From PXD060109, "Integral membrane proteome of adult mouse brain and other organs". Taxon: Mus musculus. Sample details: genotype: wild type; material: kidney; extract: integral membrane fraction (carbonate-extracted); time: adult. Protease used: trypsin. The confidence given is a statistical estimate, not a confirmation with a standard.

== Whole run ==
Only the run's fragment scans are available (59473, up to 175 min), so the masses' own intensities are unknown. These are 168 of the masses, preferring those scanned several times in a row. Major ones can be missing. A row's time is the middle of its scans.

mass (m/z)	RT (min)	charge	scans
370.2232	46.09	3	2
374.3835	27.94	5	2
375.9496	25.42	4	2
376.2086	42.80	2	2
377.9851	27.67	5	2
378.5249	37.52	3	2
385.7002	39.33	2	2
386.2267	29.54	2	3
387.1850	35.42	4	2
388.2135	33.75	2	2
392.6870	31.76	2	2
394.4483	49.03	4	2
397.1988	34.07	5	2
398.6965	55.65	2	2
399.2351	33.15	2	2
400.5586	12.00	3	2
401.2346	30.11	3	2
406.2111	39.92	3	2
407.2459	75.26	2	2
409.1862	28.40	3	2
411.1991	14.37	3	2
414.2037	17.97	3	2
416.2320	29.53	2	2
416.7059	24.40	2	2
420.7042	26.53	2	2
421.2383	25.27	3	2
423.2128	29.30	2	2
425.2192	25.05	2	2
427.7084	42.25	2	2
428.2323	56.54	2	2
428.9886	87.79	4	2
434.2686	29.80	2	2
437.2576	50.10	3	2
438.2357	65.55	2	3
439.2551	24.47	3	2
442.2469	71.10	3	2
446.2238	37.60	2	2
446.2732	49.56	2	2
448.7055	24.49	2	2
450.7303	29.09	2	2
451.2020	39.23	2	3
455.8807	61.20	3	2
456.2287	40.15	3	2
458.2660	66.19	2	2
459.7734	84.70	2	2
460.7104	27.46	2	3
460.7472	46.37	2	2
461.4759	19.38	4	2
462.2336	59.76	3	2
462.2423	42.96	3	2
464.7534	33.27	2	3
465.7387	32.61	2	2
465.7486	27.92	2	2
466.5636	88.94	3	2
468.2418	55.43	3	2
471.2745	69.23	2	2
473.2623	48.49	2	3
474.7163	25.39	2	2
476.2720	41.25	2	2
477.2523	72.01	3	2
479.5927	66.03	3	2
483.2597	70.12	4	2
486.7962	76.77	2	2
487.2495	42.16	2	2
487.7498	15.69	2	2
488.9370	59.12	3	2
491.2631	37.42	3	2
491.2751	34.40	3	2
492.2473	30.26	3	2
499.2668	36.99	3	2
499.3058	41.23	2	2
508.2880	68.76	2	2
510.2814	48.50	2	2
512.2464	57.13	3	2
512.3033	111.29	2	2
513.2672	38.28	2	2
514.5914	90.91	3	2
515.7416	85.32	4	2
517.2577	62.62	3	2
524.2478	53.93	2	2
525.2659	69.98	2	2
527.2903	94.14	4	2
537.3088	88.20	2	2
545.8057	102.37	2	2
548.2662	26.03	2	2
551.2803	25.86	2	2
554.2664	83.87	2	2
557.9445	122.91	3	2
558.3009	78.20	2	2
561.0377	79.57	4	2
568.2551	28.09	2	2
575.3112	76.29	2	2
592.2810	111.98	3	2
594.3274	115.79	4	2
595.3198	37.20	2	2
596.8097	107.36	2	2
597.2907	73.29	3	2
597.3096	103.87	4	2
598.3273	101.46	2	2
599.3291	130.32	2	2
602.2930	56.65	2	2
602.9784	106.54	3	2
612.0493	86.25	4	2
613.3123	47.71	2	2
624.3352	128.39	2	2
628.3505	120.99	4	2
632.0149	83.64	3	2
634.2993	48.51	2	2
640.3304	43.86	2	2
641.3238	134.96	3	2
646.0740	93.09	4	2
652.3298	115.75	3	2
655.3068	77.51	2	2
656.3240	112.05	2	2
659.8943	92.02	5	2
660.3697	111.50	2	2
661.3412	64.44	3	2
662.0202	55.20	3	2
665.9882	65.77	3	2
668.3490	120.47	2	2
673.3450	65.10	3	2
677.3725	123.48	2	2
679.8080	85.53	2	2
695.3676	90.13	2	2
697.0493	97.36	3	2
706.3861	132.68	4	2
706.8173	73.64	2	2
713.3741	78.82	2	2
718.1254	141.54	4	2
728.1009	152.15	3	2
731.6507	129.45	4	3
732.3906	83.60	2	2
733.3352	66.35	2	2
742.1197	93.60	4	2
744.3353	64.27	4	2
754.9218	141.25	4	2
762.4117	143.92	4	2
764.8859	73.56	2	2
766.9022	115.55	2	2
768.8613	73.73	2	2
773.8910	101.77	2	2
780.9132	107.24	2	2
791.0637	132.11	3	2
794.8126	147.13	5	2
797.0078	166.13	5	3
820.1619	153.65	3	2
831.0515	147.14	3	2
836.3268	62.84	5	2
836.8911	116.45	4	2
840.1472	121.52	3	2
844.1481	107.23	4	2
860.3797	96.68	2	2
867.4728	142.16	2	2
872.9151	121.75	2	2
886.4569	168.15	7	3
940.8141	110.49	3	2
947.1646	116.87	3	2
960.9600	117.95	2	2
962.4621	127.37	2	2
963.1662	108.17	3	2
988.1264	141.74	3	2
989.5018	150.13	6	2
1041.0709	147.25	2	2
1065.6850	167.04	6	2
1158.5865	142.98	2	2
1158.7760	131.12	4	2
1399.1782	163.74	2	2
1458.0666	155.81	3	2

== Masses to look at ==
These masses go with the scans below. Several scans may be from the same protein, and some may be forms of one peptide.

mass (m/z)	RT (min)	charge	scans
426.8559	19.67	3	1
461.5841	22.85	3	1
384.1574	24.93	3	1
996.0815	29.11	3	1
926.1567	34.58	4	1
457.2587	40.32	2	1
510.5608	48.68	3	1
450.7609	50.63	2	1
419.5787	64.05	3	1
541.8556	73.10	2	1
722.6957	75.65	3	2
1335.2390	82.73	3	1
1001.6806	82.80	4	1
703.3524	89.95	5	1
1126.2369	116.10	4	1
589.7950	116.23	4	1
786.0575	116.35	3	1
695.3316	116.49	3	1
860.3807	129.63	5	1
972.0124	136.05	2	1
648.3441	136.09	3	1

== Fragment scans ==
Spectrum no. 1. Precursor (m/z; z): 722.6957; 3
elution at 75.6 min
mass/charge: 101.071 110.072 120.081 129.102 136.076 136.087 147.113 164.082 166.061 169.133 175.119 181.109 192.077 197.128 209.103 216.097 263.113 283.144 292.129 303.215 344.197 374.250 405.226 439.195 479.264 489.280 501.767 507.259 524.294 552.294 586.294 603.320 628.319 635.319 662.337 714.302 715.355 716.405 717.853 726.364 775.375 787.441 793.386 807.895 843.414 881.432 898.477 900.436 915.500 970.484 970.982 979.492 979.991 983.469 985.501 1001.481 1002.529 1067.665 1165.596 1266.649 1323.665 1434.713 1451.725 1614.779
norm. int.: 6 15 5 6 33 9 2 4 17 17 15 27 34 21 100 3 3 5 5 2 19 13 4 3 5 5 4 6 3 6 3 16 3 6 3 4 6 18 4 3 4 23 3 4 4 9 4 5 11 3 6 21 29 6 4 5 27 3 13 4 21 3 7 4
Identified fragments: 175.119 (y1), 303.215 (y2), 374.250 (y3), 489.280 (y4), 603.320 (y5), 716.405 (y6), 787.441 (y7), 915.500 (y8), 1002.529 (y9), 501.767 (y9 2+), 1165.596 (y10), 1266.649 (y11), 1323.665 (y12), 662.337 (y12 2+), 1451.725 (y13), 726.364 (y13 2+), 1614.779 (y14), 807.895 (y14 2+), 881.432 (y15 2+), 979.492 (y17 2+), 209.103 (b2), 405.226 (b4), 552.294 (b5), 715.355 (b6), 843.414 (b7), 900.436 (b8), 1001.481 (b9), 586.294 (y5-NH3), 898.477 (y8-NH3), 985.501 (y9-NH3), 717.853 (y13-NH3 2+), 970.484 (y17-H2O 2+), 970.982 (y17-NH3 2+), 983.469 (b9-H2O), 181.109 (a2), 524.294 (a5), 169.133 (internal-PV-CO), 197.128 (internal-PV), 216.097 (internal-SQ), 292.129 (internal-YQ), 344.197 (internal-PVF), 439.195 (internal-FYQ), 507.259 (internal-PVFY), 635.319 (internal-PVFYQ), 101.071 (immonium Q), 110.072 (immonium H), 120.081 (immonium F), 136.076 (immonium Y), 979.991 (y17 2+ isotope)
Candidates:
1. AHPVFYQGTYSQALNDAKR [firm]

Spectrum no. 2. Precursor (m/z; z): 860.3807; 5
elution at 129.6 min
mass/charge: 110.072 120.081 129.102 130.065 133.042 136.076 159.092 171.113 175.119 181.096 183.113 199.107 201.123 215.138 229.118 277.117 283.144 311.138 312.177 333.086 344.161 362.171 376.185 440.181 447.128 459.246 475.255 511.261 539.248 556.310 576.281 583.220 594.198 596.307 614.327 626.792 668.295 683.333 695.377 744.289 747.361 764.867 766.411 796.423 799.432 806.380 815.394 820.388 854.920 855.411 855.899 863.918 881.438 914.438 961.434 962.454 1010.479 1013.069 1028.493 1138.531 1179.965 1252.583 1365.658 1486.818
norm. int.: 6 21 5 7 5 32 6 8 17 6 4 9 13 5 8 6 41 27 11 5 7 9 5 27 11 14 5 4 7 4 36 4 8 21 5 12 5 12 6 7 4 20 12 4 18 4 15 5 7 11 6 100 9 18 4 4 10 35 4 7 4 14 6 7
Identified fragments: 175.119 (y1), 312.177 (y2), 459.246 (y3), 596.307 (y4), 695.377 (y5), 766.411 (y6), 881.438 (y7), 1010.479 (y8), 1138.531 (y9), 1252.583 (y10), 626.792 (y10 2+), 1365.658 (y11), 683.333 (y11 2+), 764.867 (y12 2+), 815.394 (y13 2+), 863.918 (y14 2+), 576.281 (y14 3+), 914.438 (y15 2+), 1028.493 (y17 2+), 311.138 (b2), 440.181 (b3), 539.248 (b4), 668.295 (b5), 806.380 (y13-H2O 2+), 854.920 (y14-H2O 2+), 855.411 (y14-NH3 2+), 962.454 (y16-NH3 2+), 283.144 (a2), 171.113 (internal-AV), 181.096 (internal-TP-H2O), 199.107 (internal-TP), 201.123 (internal-EV-CO), 215.138 (internal-LT), 229.118 (internal-EV), 277.117 (internal-FE), 333.086 (internal-GC[Carbamidomethyl]D), 344.161 (internal-PTY-H2O), 362.171 (internal-PTY), 376.185 (internal-FEV), 475.255 (internal-PTYL), 110.072 (immonium H), 120.081 (immonium F), 133.042 (immonium C(cam)), 136.076 (immonium Y), 159.092 (immonium W)
Candidates:
1. YFEVEEADGNTHWWFGGGC[Carbamidomethyl]DLTPTYLNQEDAVHFHR [firm]

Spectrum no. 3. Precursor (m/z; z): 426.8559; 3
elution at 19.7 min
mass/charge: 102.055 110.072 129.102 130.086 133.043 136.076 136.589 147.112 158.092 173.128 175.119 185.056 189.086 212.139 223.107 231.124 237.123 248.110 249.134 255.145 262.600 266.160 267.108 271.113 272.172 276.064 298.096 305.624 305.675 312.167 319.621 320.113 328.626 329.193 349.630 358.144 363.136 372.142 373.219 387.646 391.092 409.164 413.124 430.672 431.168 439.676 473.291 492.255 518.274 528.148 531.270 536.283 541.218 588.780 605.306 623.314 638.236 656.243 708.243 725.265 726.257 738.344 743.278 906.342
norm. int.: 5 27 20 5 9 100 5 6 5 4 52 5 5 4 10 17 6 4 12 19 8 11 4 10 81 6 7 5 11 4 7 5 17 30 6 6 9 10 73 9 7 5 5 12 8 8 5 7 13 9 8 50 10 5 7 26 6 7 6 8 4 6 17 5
Identified fragments: 175.119 (y1), 272.172 (y2), 136.589 (y2 2+), 373.219 (y3), 536.283 (y4), 623.314 (y5), 738.344 (y6), 266.160 (b2), 541.218 (b4), 271.113 (b4 2+), 656.243 (b5), 328.626 (b5 2+), 743.278 (b6), 372.142 (b6 2+), 906.342 (b7), 158.092 (y1-NH3), 255.145 (y2-NH3), 518.274 (y4-H2O), 605.306 (y5-H2O), 249.134 (b2-NH3), 409.164 (b3-NH3), 262.600 (b4-NH3 2+), 638.236 (b5-H2O), 319.621 (b5-H2O 2+), 320.113 (b5-NH3 2+), 725.265 (b6-H2O), 726.257 (b6-NH3), 363.136 (b6-H2O 2+), 276.064 (internal-C[Carbamidomethyl]D), 298.096 (internal-HC[Carbamidomethyl]), 391.092 (internal-C[Carbamidomethyl]DD), 413.124 (internal-HC[Carbamidomethyl]D), 528.148 (internal-HC[Carbamidomethyl]DD), 110.072 (immonium H), 133.043 (immonium C(cam)), 136.076 (immonium Y)
Candidates:
1. KHC[Carbamidomethyl]DDSYTPR [firm]

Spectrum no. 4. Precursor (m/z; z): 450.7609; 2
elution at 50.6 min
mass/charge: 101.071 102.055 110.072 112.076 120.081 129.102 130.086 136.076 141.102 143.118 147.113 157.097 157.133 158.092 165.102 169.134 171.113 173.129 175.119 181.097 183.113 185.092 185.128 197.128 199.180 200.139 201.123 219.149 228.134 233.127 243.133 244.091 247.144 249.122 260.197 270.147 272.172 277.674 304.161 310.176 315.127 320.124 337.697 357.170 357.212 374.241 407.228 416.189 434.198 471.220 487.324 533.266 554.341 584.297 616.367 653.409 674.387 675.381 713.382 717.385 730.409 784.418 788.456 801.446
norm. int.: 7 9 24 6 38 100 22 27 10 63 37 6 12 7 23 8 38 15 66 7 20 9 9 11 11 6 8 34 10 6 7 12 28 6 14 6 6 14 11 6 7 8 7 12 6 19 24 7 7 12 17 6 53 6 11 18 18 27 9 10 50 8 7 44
Identified fragments: 147.113 (y1), 260.197 (y2), 374.241 (y3), 487.324 (y4), 616.367 (y5), 730.409 (y6), 801.446 (y7), 171.113 (b2), 129.102 (y1-H2O), 130.086 (y1-NH3), 357.212 (y3-NH3), 713.382 (y6-NH3), 784.418 (y7-NH3), 143.118 (a2), 315.127 (internal-ANE), 471.220 (internal-NELN), 102.055 (immonium E)
Candidates:
1. VANELNIK [firm]

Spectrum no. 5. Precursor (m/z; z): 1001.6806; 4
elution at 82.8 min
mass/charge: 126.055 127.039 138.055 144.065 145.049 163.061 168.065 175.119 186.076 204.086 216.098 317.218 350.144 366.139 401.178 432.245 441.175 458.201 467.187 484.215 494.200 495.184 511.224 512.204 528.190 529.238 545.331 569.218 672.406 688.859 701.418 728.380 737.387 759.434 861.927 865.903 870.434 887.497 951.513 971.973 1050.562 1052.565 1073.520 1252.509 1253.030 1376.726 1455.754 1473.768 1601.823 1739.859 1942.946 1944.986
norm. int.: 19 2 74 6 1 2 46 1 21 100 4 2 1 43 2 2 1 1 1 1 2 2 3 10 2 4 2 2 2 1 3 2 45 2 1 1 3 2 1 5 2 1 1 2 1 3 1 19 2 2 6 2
Identified fragments: 317.218 (y3), 432.245 (y4), 545.331 (y5), 701.418 (y7), 951.513 (y9), 1052.565 (y10), 138.055 (oxonium HexNAc fragment), 144.065 (oxonium HexNAc fragment), 168.065 (oxonium HexNAc-2H2O), 186.076 (oxonium HexNAc-H2O), 204.086 (oxonium HexNAc), 366.139 (oxonium HexHexNAc), 528.190 (oxonium Hex2HexNAc), 870.434 (Y0 2+), 971.973 (Y1 2+), 1073.520 (Y2 2+), 1739.859 (Y0), 1942.946 (Y1)
Candidates:
1. VISNNC[Carbamidomethyl]TSYGVLDIGK with an N-glycan of about 2264 Da, composition not settled [good]

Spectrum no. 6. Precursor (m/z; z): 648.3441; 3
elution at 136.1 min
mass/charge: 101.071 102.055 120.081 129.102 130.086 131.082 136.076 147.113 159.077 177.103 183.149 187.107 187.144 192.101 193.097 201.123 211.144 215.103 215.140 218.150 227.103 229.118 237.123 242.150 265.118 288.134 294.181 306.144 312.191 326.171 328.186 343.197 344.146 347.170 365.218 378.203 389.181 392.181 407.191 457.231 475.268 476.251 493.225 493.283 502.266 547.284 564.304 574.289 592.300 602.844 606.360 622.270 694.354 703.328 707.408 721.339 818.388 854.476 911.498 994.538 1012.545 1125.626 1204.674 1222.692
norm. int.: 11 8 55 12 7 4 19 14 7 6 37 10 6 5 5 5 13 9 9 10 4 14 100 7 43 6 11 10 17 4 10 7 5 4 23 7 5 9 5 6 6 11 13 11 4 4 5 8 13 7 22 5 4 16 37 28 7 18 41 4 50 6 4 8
Identified fragments: 147.113 (y1), 218.150 (y2), 365.218 (y3), 606.360 (y5), 707.408 (y6), 854.476 (y7), 911.498 (y8), 1012.545 (y9), 1125.626 (y10), 1222.692 (y11), 265.118 (b2), 378.203 (b3), 493.225 (b4), 592.300 (b5), 721.339 (b6), 818.388 (b7), 129.102 (y1-H2O), 130.086 (y1-NH3), 201.123 (y2-NH3), 475.268 (y4-H2O), 476.251 (y4-NH3), 994.538 (y9-H2O), 1204.674 (y11-H2O), 602.844 (y11-H2O 2+), 574.289 (b5-H2O), 703.328 (b6-H2O), 237.123 (a2), 564.304 (a5), 131.082 (internal-TG-CO), 159.077 (internal-TG), 183.149 (internal-PI-CO), 187.107 (internal-DV-CO), 187.144 (internal-IT-CO), 211.144 (internal-PI), 215.103 (internal-DV), 215.140 (internal-IT), 227.103 (internal-EP), 229.118 (internal-LD), 242.150 (internal-LQ), 288.134 (internal-TGF-H2O), 294.181 (internal-PIT-H2O), 306.144 (internal-TGF), 312.191 (internal-PIT), 326.171 (internal-VEP), 328.186 (internal-LDV), 343.197 (internal-TLQ), 344.146 (internal-DVE), 347.170 (internal-QFA), 392.181 (internal-YLD), 407.191 (internal-TGFT), 457.231 (internal-LDVE), 101.071 (immonium Q), 102.055 (immonium E), 120.081 (immonium F), 136.076 (immonium Y)
Candidates:
1. TYLDVEPITGFTLQFAK [firm]

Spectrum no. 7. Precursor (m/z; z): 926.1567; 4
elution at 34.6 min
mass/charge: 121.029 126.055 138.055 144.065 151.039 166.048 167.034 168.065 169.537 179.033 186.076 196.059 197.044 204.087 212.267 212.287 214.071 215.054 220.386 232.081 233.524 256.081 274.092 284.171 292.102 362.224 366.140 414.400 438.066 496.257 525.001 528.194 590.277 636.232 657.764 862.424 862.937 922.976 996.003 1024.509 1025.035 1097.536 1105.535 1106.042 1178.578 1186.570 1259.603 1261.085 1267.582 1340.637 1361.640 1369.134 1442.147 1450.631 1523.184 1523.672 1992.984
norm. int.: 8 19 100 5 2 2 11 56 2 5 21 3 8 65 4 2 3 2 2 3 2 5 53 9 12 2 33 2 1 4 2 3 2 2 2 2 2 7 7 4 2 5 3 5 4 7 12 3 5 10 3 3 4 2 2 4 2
Identified fragments: no assignments
Candidates: unknown

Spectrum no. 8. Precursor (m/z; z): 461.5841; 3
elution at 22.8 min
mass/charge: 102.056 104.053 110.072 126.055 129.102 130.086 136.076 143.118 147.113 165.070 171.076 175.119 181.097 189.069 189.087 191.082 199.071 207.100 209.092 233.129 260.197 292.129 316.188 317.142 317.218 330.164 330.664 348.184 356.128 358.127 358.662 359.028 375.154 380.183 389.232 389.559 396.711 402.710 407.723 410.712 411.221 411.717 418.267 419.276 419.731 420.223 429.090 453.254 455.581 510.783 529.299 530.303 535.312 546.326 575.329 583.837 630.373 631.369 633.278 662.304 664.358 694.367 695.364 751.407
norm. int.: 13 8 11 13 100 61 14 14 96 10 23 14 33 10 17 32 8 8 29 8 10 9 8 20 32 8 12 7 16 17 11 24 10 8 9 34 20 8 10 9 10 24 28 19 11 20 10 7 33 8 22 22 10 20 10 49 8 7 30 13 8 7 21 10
Identified fragments: 147.113 (y1), 535.312 (y9 2+), 583.837 (y10 2+), 389.559 (y10 3+), 129.102 (y1-H2O), 130.086 (y1-NH3), 575.329 (y10-NH3 2+), 199.071 (b2-H2O), 102.056 (a1), 189.087 (a2), 455.581 (prec-H2O 3+)
Candidates:
1. ESPLRKPENNAK [good]

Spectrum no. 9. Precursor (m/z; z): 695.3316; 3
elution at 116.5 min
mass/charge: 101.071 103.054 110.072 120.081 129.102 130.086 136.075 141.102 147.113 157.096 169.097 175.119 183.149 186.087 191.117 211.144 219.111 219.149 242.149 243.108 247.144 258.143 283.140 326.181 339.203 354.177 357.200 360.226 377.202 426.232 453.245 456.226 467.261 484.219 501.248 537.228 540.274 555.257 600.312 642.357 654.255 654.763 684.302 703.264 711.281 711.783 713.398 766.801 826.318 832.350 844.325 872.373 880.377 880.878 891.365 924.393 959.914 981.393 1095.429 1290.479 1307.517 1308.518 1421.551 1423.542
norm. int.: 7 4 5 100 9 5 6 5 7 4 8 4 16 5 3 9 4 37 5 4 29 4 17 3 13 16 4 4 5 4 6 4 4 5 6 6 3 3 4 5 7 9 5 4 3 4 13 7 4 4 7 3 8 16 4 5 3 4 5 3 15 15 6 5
Identified fragments: 175.119 (y1), 826.318 (y6), 891.365 (y7-CH4SO), 101.071 (immonium Q), 120.081 (immonium F)
Candidates:
1. LLQFQDLTGIESM[Oxidation]EQC[Carbamidomethyl]R [tentative]
Likely also present: FVLPANAFASPLQNPDNHC[Carbamidomethyl]FC[Carbamidomethyl]TEK, charge 4, m/z 695.08; its peaks: 147.113 (y1), 247.144 (b2), 360.226 (b3), 377.202 (y3), 642.357 (b6), 684.302 (y5), 713.398 (b7), 981.393 (y7), 1095.429 (y8), 1307.517 (y10), 1421.551 (y11)

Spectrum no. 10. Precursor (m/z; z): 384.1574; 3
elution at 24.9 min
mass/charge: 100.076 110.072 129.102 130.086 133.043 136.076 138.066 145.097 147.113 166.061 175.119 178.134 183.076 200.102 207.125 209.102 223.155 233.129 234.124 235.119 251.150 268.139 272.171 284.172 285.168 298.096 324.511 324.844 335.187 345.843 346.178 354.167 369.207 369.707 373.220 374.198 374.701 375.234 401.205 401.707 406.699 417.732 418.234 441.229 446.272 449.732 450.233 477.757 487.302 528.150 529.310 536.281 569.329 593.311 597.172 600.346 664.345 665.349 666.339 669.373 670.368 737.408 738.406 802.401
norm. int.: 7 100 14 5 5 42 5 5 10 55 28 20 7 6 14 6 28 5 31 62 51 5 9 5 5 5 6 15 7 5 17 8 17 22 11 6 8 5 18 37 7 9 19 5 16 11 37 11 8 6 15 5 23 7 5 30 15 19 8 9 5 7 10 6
Against scan 3, the neutral mass is about 128.10 Da lighter. The peaks in common include that scan's y1, y2, y3 and y4. Moved by the same mass: that scan's b5 to 528.150 (b4 here).
Identified fragments: 175.119 (y1), 272.171 (y2), 373.220 (y3), 536.281 (y4), 298.096 (b2), 528.150 (b4), 597.172 (b5-H2O), 110.072 (immonium H), 133.043 (immonium C(cam)), 136.076 (immonium Y)
Candidates:
1. HC[Carbamidomethyl]DDSYTPR [firm]
Likely also present: LHPHAM[Oxidation]ASIR, charge 3, m/z 383.54; its peaks: 251.150 (b2), 375.234 (y3), 446.272 (y4), 593.311 (y5), 664.345 (y6)

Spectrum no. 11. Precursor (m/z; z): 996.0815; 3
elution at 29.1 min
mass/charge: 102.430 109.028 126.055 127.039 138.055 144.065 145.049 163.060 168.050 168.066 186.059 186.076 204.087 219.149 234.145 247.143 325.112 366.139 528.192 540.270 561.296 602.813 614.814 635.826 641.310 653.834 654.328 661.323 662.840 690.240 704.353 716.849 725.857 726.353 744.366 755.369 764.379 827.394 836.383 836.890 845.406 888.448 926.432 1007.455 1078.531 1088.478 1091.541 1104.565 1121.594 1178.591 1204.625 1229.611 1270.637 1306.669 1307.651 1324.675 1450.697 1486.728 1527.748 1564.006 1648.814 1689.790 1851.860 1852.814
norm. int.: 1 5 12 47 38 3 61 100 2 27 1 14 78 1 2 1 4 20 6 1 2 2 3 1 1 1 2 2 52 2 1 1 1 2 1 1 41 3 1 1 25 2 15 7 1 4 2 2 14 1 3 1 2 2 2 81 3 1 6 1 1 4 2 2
Identified fragments: 234.145 (y2), 247.143 (b2), 661.323 (b6), 888.448 (b8), 219.149 (a2), 138.055 (oxonium HexNAc fragment), 144.065 (oxonium HexNAc fragment), 168.066 (oxonium HexNAc-2H2O), 186.076 (oxonium HexNAc-H2O), 204.087 (oxonium HexNAc), 366.139 (oxonium HexHexNAc), 528.192 (oxonium Hex2HexNAc), 561.296 (Y0 2+), 662.840 (Y1 2+), 764.379 (Y2 2+), 845.406 (Y3 2+), 926.432 (Y4 2+), 1007.455 (Y5 2+), 1121.594 (Y0), 1324.675 (Y1), 1527.748 (Y2), 1689.790 (Y3), 1851.860 (Y4)
Candidates:
1. VFNGKDN[Glycan:HexNAc2Hex9]ISK [good]

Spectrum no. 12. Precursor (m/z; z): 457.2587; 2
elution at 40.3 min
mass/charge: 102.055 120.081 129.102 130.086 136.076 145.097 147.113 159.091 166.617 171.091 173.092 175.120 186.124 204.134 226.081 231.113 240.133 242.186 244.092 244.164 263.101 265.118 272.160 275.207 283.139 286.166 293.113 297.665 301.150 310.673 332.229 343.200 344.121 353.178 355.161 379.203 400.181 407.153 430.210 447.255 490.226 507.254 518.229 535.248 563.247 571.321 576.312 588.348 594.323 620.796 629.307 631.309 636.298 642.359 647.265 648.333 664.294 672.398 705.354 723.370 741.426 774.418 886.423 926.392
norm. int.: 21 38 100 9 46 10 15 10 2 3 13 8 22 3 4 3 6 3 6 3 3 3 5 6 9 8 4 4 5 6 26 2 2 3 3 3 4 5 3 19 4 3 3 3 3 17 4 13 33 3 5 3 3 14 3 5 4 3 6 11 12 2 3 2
Identified fragments: 147.113 (y1), 204.134 (y2), 571.321 (y6), 286.166 (y6 2+), 642.359 (y7), 741.426 (y8), 173.092 (b2), 272.160 (b3), 343.200 (b4), 129.102 (y1-H2O), 130.086 (y1-NH3), 186.124 (y2-H2O), 145.097 (a2), 244.164 (a3)
Candidates:
1. ATVAPQAAGK [tentative]
2. AVTAPQAAGK [speculative]

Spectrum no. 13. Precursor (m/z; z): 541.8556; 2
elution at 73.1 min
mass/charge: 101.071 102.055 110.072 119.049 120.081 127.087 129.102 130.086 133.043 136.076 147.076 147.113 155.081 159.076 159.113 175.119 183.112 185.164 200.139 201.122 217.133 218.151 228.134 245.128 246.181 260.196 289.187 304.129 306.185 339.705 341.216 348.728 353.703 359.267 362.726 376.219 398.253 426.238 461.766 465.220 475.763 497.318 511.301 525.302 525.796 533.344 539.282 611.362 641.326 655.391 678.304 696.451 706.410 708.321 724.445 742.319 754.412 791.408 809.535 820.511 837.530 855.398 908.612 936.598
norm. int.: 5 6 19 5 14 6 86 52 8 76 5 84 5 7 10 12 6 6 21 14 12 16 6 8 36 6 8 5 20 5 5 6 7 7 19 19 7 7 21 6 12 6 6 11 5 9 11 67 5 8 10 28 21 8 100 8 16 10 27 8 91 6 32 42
Identified fragments: 147.113 (y1), 246.181 (y2), 359.267 (y3), 398.253 (b3), 497.318 (b4), 611.362 (b5), 306.185 (b5 2+), 724.445 (b6), 362.726 (b6 2+), 837.530 (b7), 936.598 (b8), 129.102 (y1-H2O), 130.086 (y1-NH3), 820.511 (b7-NH3), 696.451 (a6), 809.535 (a7), 533.344 (prec-NH3 2+), 200.139 (internal-QV-CO), 228.134 (internal-QV), 341.216 (internal-LQV), 101.071 (immonium Q)
Candidates:
1. RLQVNILVK [firm]

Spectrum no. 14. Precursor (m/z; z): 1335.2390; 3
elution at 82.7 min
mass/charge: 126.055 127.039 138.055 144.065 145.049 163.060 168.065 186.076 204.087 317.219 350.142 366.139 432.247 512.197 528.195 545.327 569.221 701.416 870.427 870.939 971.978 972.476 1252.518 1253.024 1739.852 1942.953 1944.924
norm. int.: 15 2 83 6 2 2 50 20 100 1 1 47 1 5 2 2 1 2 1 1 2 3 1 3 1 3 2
Identified fragments: 317.219 (y3), 432.247 (y4), 545.327 (y5), 701.416 (y7), 138.055 (oxonium HexNAc fragment), 144.065 (oxonium HexNAc fragment), 168.065 (oxonium HexNAc-2H2O), 186.076 (oxonium HexNAc-H2O), 204.087 (oxonium HexNAc), 366.139 (oxonium HexHexNAc), 512.197 (oxonium HexHexNAcFuc), 528.195 (oxonium Hex2HexNAc), 870.427 (Y0 2+), 971.978 (Y1 2+), 1739.852 (Y0), 1942.953 (Y1), 972.476 (Y1 2+ isotope)
Candidates:
1. VISNNC[Carbamidomethyl]TSYGVLDIGK plus an N-glycan near 2264 Da; its composition is open [good]

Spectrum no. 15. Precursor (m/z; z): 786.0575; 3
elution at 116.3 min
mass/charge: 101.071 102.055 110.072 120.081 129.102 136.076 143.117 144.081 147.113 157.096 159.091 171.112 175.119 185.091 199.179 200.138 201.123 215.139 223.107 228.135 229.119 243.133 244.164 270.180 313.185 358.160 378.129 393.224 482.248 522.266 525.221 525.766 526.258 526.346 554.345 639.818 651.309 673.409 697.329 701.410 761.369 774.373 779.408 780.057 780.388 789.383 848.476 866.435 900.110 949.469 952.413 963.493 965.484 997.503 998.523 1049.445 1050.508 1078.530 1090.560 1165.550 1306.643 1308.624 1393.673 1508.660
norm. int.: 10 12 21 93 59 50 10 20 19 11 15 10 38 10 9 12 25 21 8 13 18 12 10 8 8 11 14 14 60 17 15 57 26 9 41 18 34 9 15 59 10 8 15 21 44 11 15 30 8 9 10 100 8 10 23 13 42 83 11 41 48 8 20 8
Identified fragments: 175.119 (y1), 393.224 (y3), 522.266 (y4), 651.309 (y5), 779.408 (y6), 866.435 (y7), 1050.508 (y9), 525.766 (y9 2+), 1165.550 (y10), 639.818 (y11 2+), 554.345 (b6), 701.410 (b7), 848.476 (b8), 963.493 (b9), 1078.530 (b10), 1306.643 (b12), 1393.673 (b13), 789.383 (b15 2+), 526.346 (a6), 673.409 (a7), 780.057 (prec-H2O 3+), 780.388 (prec-NH3 3+), 143.117 (internal-GI-CO), 157.096 (internal-SP-CO), 171.112 (internal-GI), 185.091 (internal-SP), 201.123 (internal-DL-CO), 228.135 (internal-GIG), 229.119 (internal-DL), 313.185 (internal-PSK), 378.129 (internal-FDD), 102.055 (immonium E), 120.081 (immonium F)
Candidates:
1. RGIGGIFFDDLDSPSKEEAFR [firm]

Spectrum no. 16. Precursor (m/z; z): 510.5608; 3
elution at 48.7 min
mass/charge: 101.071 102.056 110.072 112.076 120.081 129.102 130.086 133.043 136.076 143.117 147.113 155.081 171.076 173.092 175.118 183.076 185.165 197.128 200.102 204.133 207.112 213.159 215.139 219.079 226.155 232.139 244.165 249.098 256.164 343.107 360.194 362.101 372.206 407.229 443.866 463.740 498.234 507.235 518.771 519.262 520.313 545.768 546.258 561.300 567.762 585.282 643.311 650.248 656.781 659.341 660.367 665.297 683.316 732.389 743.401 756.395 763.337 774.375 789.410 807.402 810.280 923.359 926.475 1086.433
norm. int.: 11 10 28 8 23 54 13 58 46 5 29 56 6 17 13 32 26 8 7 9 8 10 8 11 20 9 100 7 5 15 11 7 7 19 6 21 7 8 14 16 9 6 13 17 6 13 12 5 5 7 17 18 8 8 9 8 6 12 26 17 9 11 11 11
Identified fragments: 147.113 (y1), 244.165 (y2), 407.229 (y3), 520.313 (y4), 732.389 (y6), 789.410 (y7), 926.475 (y8), 463.740 (y8 2+), 585.282 (y10 2+), 665.297 (y11 2+), 443.866 (y11 3+), 129.102 (y1-H2O), 130.086 (y1-NH3), 226.155 (y2-H2O), 656.781 (y11-NH3 2+), 183.076 (b2-H2O), 343.107 (b3-H2O), 102.056 (a1), 173.092 (a2), 155.081 (internal-GP), 101.071 (immonium Q), 110.072 (immonium H), 133.043 (immonium C(cam)), 136.076 (immonium Y)
Candidates:
1. EAC[Carbamidomethyl]DQHGPDIYPK [firm]
Likely also present: VIM[Oxidation]VGSGGVGK, charge 2, m/z 510.28; its peaks: 204.133 (y2), 213.159 (b2), 360.194 (b3), 561.300 (y7), 660.367 (y8), 807.402 (y9)

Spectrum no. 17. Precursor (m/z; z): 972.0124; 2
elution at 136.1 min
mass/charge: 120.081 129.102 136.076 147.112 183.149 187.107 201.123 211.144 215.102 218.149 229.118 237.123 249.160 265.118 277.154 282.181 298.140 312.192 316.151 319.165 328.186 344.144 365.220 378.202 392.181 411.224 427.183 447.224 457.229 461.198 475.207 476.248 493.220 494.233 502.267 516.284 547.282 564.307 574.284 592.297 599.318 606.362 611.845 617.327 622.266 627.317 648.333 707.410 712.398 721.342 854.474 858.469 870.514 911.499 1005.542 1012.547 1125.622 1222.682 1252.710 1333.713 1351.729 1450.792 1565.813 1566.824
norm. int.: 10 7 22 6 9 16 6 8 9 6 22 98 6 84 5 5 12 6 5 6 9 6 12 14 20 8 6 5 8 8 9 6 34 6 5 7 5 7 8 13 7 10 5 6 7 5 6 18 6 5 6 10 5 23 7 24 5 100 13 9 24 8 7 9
The same neutral mass as scan 6, in a different charge state and at about the same time. Recurring here: scan 6's y3, y5, y6, y7, y8, y9, y10 and y11.
Identified fragments: 147.112 (y1), 218.149 (y2), 365.220 (y3), 606.362 (y5), 707.410 (y6), 854.474 (y7), 911.499 (y8), 1012.547 (y9), 1125.622 (y10), 1222.682 (y11), 611.845 (y11 2+), 1351.729 (y12), 1450.792 (y13), 1565.813 (y14), 265.118 (b2), 378.202 (b3), 592.297 (b5), 721.342 (b6), 129.102 (y1-H2O), 201.123 (y2-NH3), 476.248 (y4-NH3), 1333.713 (y12-H2O), 574.284 (b5-H2O), 237.123 (a2), 183.149 (internal-PI-CO), 187.107 (internal-DV-CO), 211.144 (internal-PI), 215.102 (internal-DV), 229.118 (internal-LD), 249.160 (internal-YL-CO), 277.154 (internal-YL), 312.192 (internal-PIT), 328.186 (internal-LDV), 344.144 (internal-DVE), 392.181 (internal-YLD), 457.229 (internal-LDVE), 516.284 (internal-PITGF), 617.327 (internal-PITGFT), 120.081 (immonium F), 136.076 (immonium Y), 1566.824 (y14 isotope)
Candidates:
1. TYLDVEPITGFTLQFAK [firm]

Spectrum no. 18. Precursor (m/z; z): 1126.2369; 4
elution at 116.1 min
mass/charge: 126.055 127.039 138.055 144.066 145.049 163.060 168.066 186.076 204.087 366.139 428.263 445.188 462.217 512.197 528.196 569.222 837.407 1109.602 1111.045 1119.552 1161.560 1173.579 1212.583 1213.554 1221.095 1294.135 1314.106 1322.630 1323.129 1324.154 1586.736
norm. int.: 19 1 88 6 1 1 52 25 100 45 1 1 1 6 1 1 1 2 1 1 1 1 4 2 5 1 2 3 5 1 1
Identified fragments: no assignments
Candidates: not identified

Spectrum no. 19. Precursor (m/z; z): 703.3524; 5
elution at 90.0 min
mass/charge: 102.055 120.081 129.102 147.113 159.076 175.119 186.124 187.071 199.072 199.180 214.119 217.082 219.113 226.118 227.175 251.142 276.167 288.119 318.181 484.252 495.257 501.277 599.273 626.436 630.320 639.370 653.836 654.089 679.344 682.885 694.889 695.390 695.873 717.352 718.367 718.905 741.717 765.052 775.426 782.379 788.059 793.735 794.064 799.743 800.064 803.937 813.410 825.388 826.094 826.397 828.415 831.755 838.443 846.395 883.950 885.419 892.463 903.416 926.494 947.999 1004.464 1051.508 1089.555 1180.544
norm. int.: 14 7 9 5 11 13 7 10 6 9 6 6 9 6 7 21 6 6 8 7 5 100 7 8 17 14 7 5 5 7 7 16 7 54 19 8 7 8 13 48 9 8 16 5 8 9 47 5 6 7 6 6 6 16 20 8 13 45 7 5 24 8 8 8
Identified fragments: no assignments
Candidates: unknown

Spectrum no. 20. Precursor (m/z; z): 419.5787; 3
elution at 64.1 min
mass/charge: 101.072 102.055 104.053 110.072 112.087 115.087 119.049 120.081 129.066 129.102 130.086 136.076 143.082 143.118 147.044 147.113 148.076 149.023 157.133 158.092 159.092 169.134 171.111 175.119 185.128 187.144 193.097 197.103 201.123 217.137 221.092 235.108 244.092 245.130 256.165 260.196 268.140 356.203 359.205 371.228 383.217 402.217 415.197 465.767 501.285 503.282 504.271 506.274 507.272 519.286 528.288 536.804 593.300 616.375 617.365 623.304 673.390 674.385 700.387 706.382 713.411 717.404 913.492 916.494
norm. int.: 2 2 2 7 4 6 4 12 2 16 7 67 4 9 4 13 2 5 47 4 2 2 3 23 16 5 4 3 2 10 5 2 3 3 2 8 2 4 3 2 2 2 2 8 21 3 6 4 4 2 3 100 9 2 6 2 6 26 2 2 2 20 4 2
Identified fragments: 175.119 (y1), 507.272 (y4), 717.404 (y6), 359.205 (y6 2+), 465.767 (y8 2+), 501.285 (y9 2+), 536.804 (y10 2+), 185.128 (b2), 256.165 (b3), 158.092 (y1-NH3), 913.492 (y8-NH3), 528.288 (y10-NH3 2+), 157.133 (a2), 115.087 (internal-AA-CO), 129.066 (internal-AG), 143.082 (internal-AA), 356.203 (internal-AAGR), 101.072 (immonium Q), 112.087 (immonium R-NH3), 120.081 (immonium F)
Candidates:
1. ALAAGRPLFQGR [firm]

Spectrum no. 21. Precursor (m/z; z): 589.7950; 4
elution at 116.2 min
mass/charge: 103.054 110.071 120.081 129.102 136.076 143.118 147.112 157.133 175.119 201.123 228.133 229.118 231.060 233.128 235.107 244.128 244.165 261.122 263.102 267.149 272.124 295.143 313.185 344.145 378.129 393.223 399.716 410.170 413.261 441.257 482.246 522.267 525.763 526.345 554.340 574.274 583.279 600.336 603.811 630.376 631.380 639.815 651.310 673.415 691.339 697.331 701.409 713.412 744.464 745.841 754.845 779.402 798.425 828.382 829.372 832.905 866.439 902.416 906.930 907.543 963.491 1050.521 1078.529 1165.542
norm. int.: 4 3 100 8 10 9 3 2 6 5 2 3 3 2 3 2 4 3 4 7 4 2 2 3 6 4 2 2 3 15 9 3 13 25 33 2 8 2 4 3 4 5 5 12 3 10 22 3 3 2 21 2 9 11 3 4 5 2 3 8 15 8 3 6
The same neutral mass as scan 15, in a different charge state and at about the same time. The peaks in common include scan 15's y4, y5, y6, y7, y9, y9 2+, y10 and y11 2+.
Identified fragments: 175.119 (y1), 393.223 (y3), 522.267 (y4), 651.310 (y5), 779.402 (y6), 866.439 (y7), 482.246 (y8 2+), 1050.521 (y9), 525.763 (y9 2+), 1165.542 (y10), 583.279 (y10 2+), 639.815 (y11 2+), 754.845 (y13 2+), 828.382 (y14 2+), 441.257 (b5), 554.340 (b6), 701.409 (b7), 1078.529 (b10), 574.274 (y10-H2O 2+), 745.841 (y13-H2O 2+), 413.261 (a5), 526.345 (a6), 673.415 (a7), 201.123 (internal-DL-CO), 228.133 (internal-GIG), 229.118 (internal-DL), 231.060 (internal-DD), 235.107 (internal-FD-CO), 263.102 (internal-FD), 267.149 (internal-FF-CO), 272.124 (internal-SPS), 295.143 (internal-FF), 313.185 (internal-PSK), 344.145 (internal-DDL), 378.129 (internal-FDD), 410.170 (internal-FFD), 120.081 (immonium F)
Candidates:
1. RGIGGIFFDDLDSPSKEEAFR [firm]

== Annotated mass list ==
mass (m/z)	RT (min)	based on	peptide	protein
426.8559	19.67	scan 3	KHC[Carbamidomethyl]DDSYTPR	Cpox
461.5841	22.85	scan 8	ESPLRKPENNAK	Cmtm6
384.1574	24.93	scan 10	HC[Carbamidomethyl]DDSYTPR	Cpox
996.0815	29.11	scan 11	VFNGKDN[Glycan:HexNAc2Hex9]ISK	Cd36
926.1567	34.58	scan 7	unknown	-
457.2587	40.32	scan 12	ATVAPQAAGK (only a guess)	-
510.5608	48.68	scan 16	EAC[Carbamidomethyl]DQHGPDIYPK	Cpox
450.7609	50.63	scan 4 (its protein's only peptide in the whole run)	VANELNIK	Slc66a2 (rests on one peptide)
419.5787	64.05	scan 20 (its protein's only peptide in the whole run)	ALAAGRPLFQGR	Mpv17l2 (rests on one peptide)
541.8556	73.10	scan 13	RLQVNILVK	Cd36
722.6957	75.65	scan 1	AHPVFYQGTYSQALNDAKR	Faf2
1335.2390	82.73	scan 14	VISNNC[Carbamidomethyl]TSYGVLDIGK, glycosylated (about 2264 Da of glycan, composition uncertain)	Cd36
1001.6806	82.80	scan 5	VISNNC[Carbamidomethyl]TSYGVLDIGK with an N-glycan of about 2264 Da, composition not settled	Cd36
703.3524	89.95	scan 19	unknown	-
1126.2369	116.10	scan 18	unknown	-
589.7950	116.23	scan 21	RGIGGIFFDDLDSPSKEEAFR	Cpox
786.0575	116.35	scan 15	RGIGGIFFDDLDSPSKEEAFR	Cpox
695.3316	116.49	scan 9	LLQFQDLTGIESM[Oxidation]EQC[Carbamidomethyl]R (uncertain)	Faf2, if the peptide is right
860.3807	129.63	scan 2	YFEVEEADGNTHWWFGGGC[Carbamidomethyl]DLTPTYLNQEDAVHFHR	Cpox
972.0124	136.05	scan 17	TYLDVEPITGFTLQFAK	Cd36
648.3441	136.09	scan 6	TYLDVEPITGFTLQFAK	Cd36

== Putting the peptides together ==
- Scans 2, 3, 10, 15, 16 and 21: 5 peptides of Oxygen-dependent coproporphyrinogen-III oxidase, mitochondrial (Cpox, P36552). These scans cover residues 252-287, 291-303, 321-341 and 360-369 of its 443 residues.
- Scans 5, 6, 11, 13, 14 and 17: 4 peptides of Platelet glycoprotein 4 (Cd36, Q08857). These scans cover residues 214-223, 317-332 and 369-394 of its 472 residues.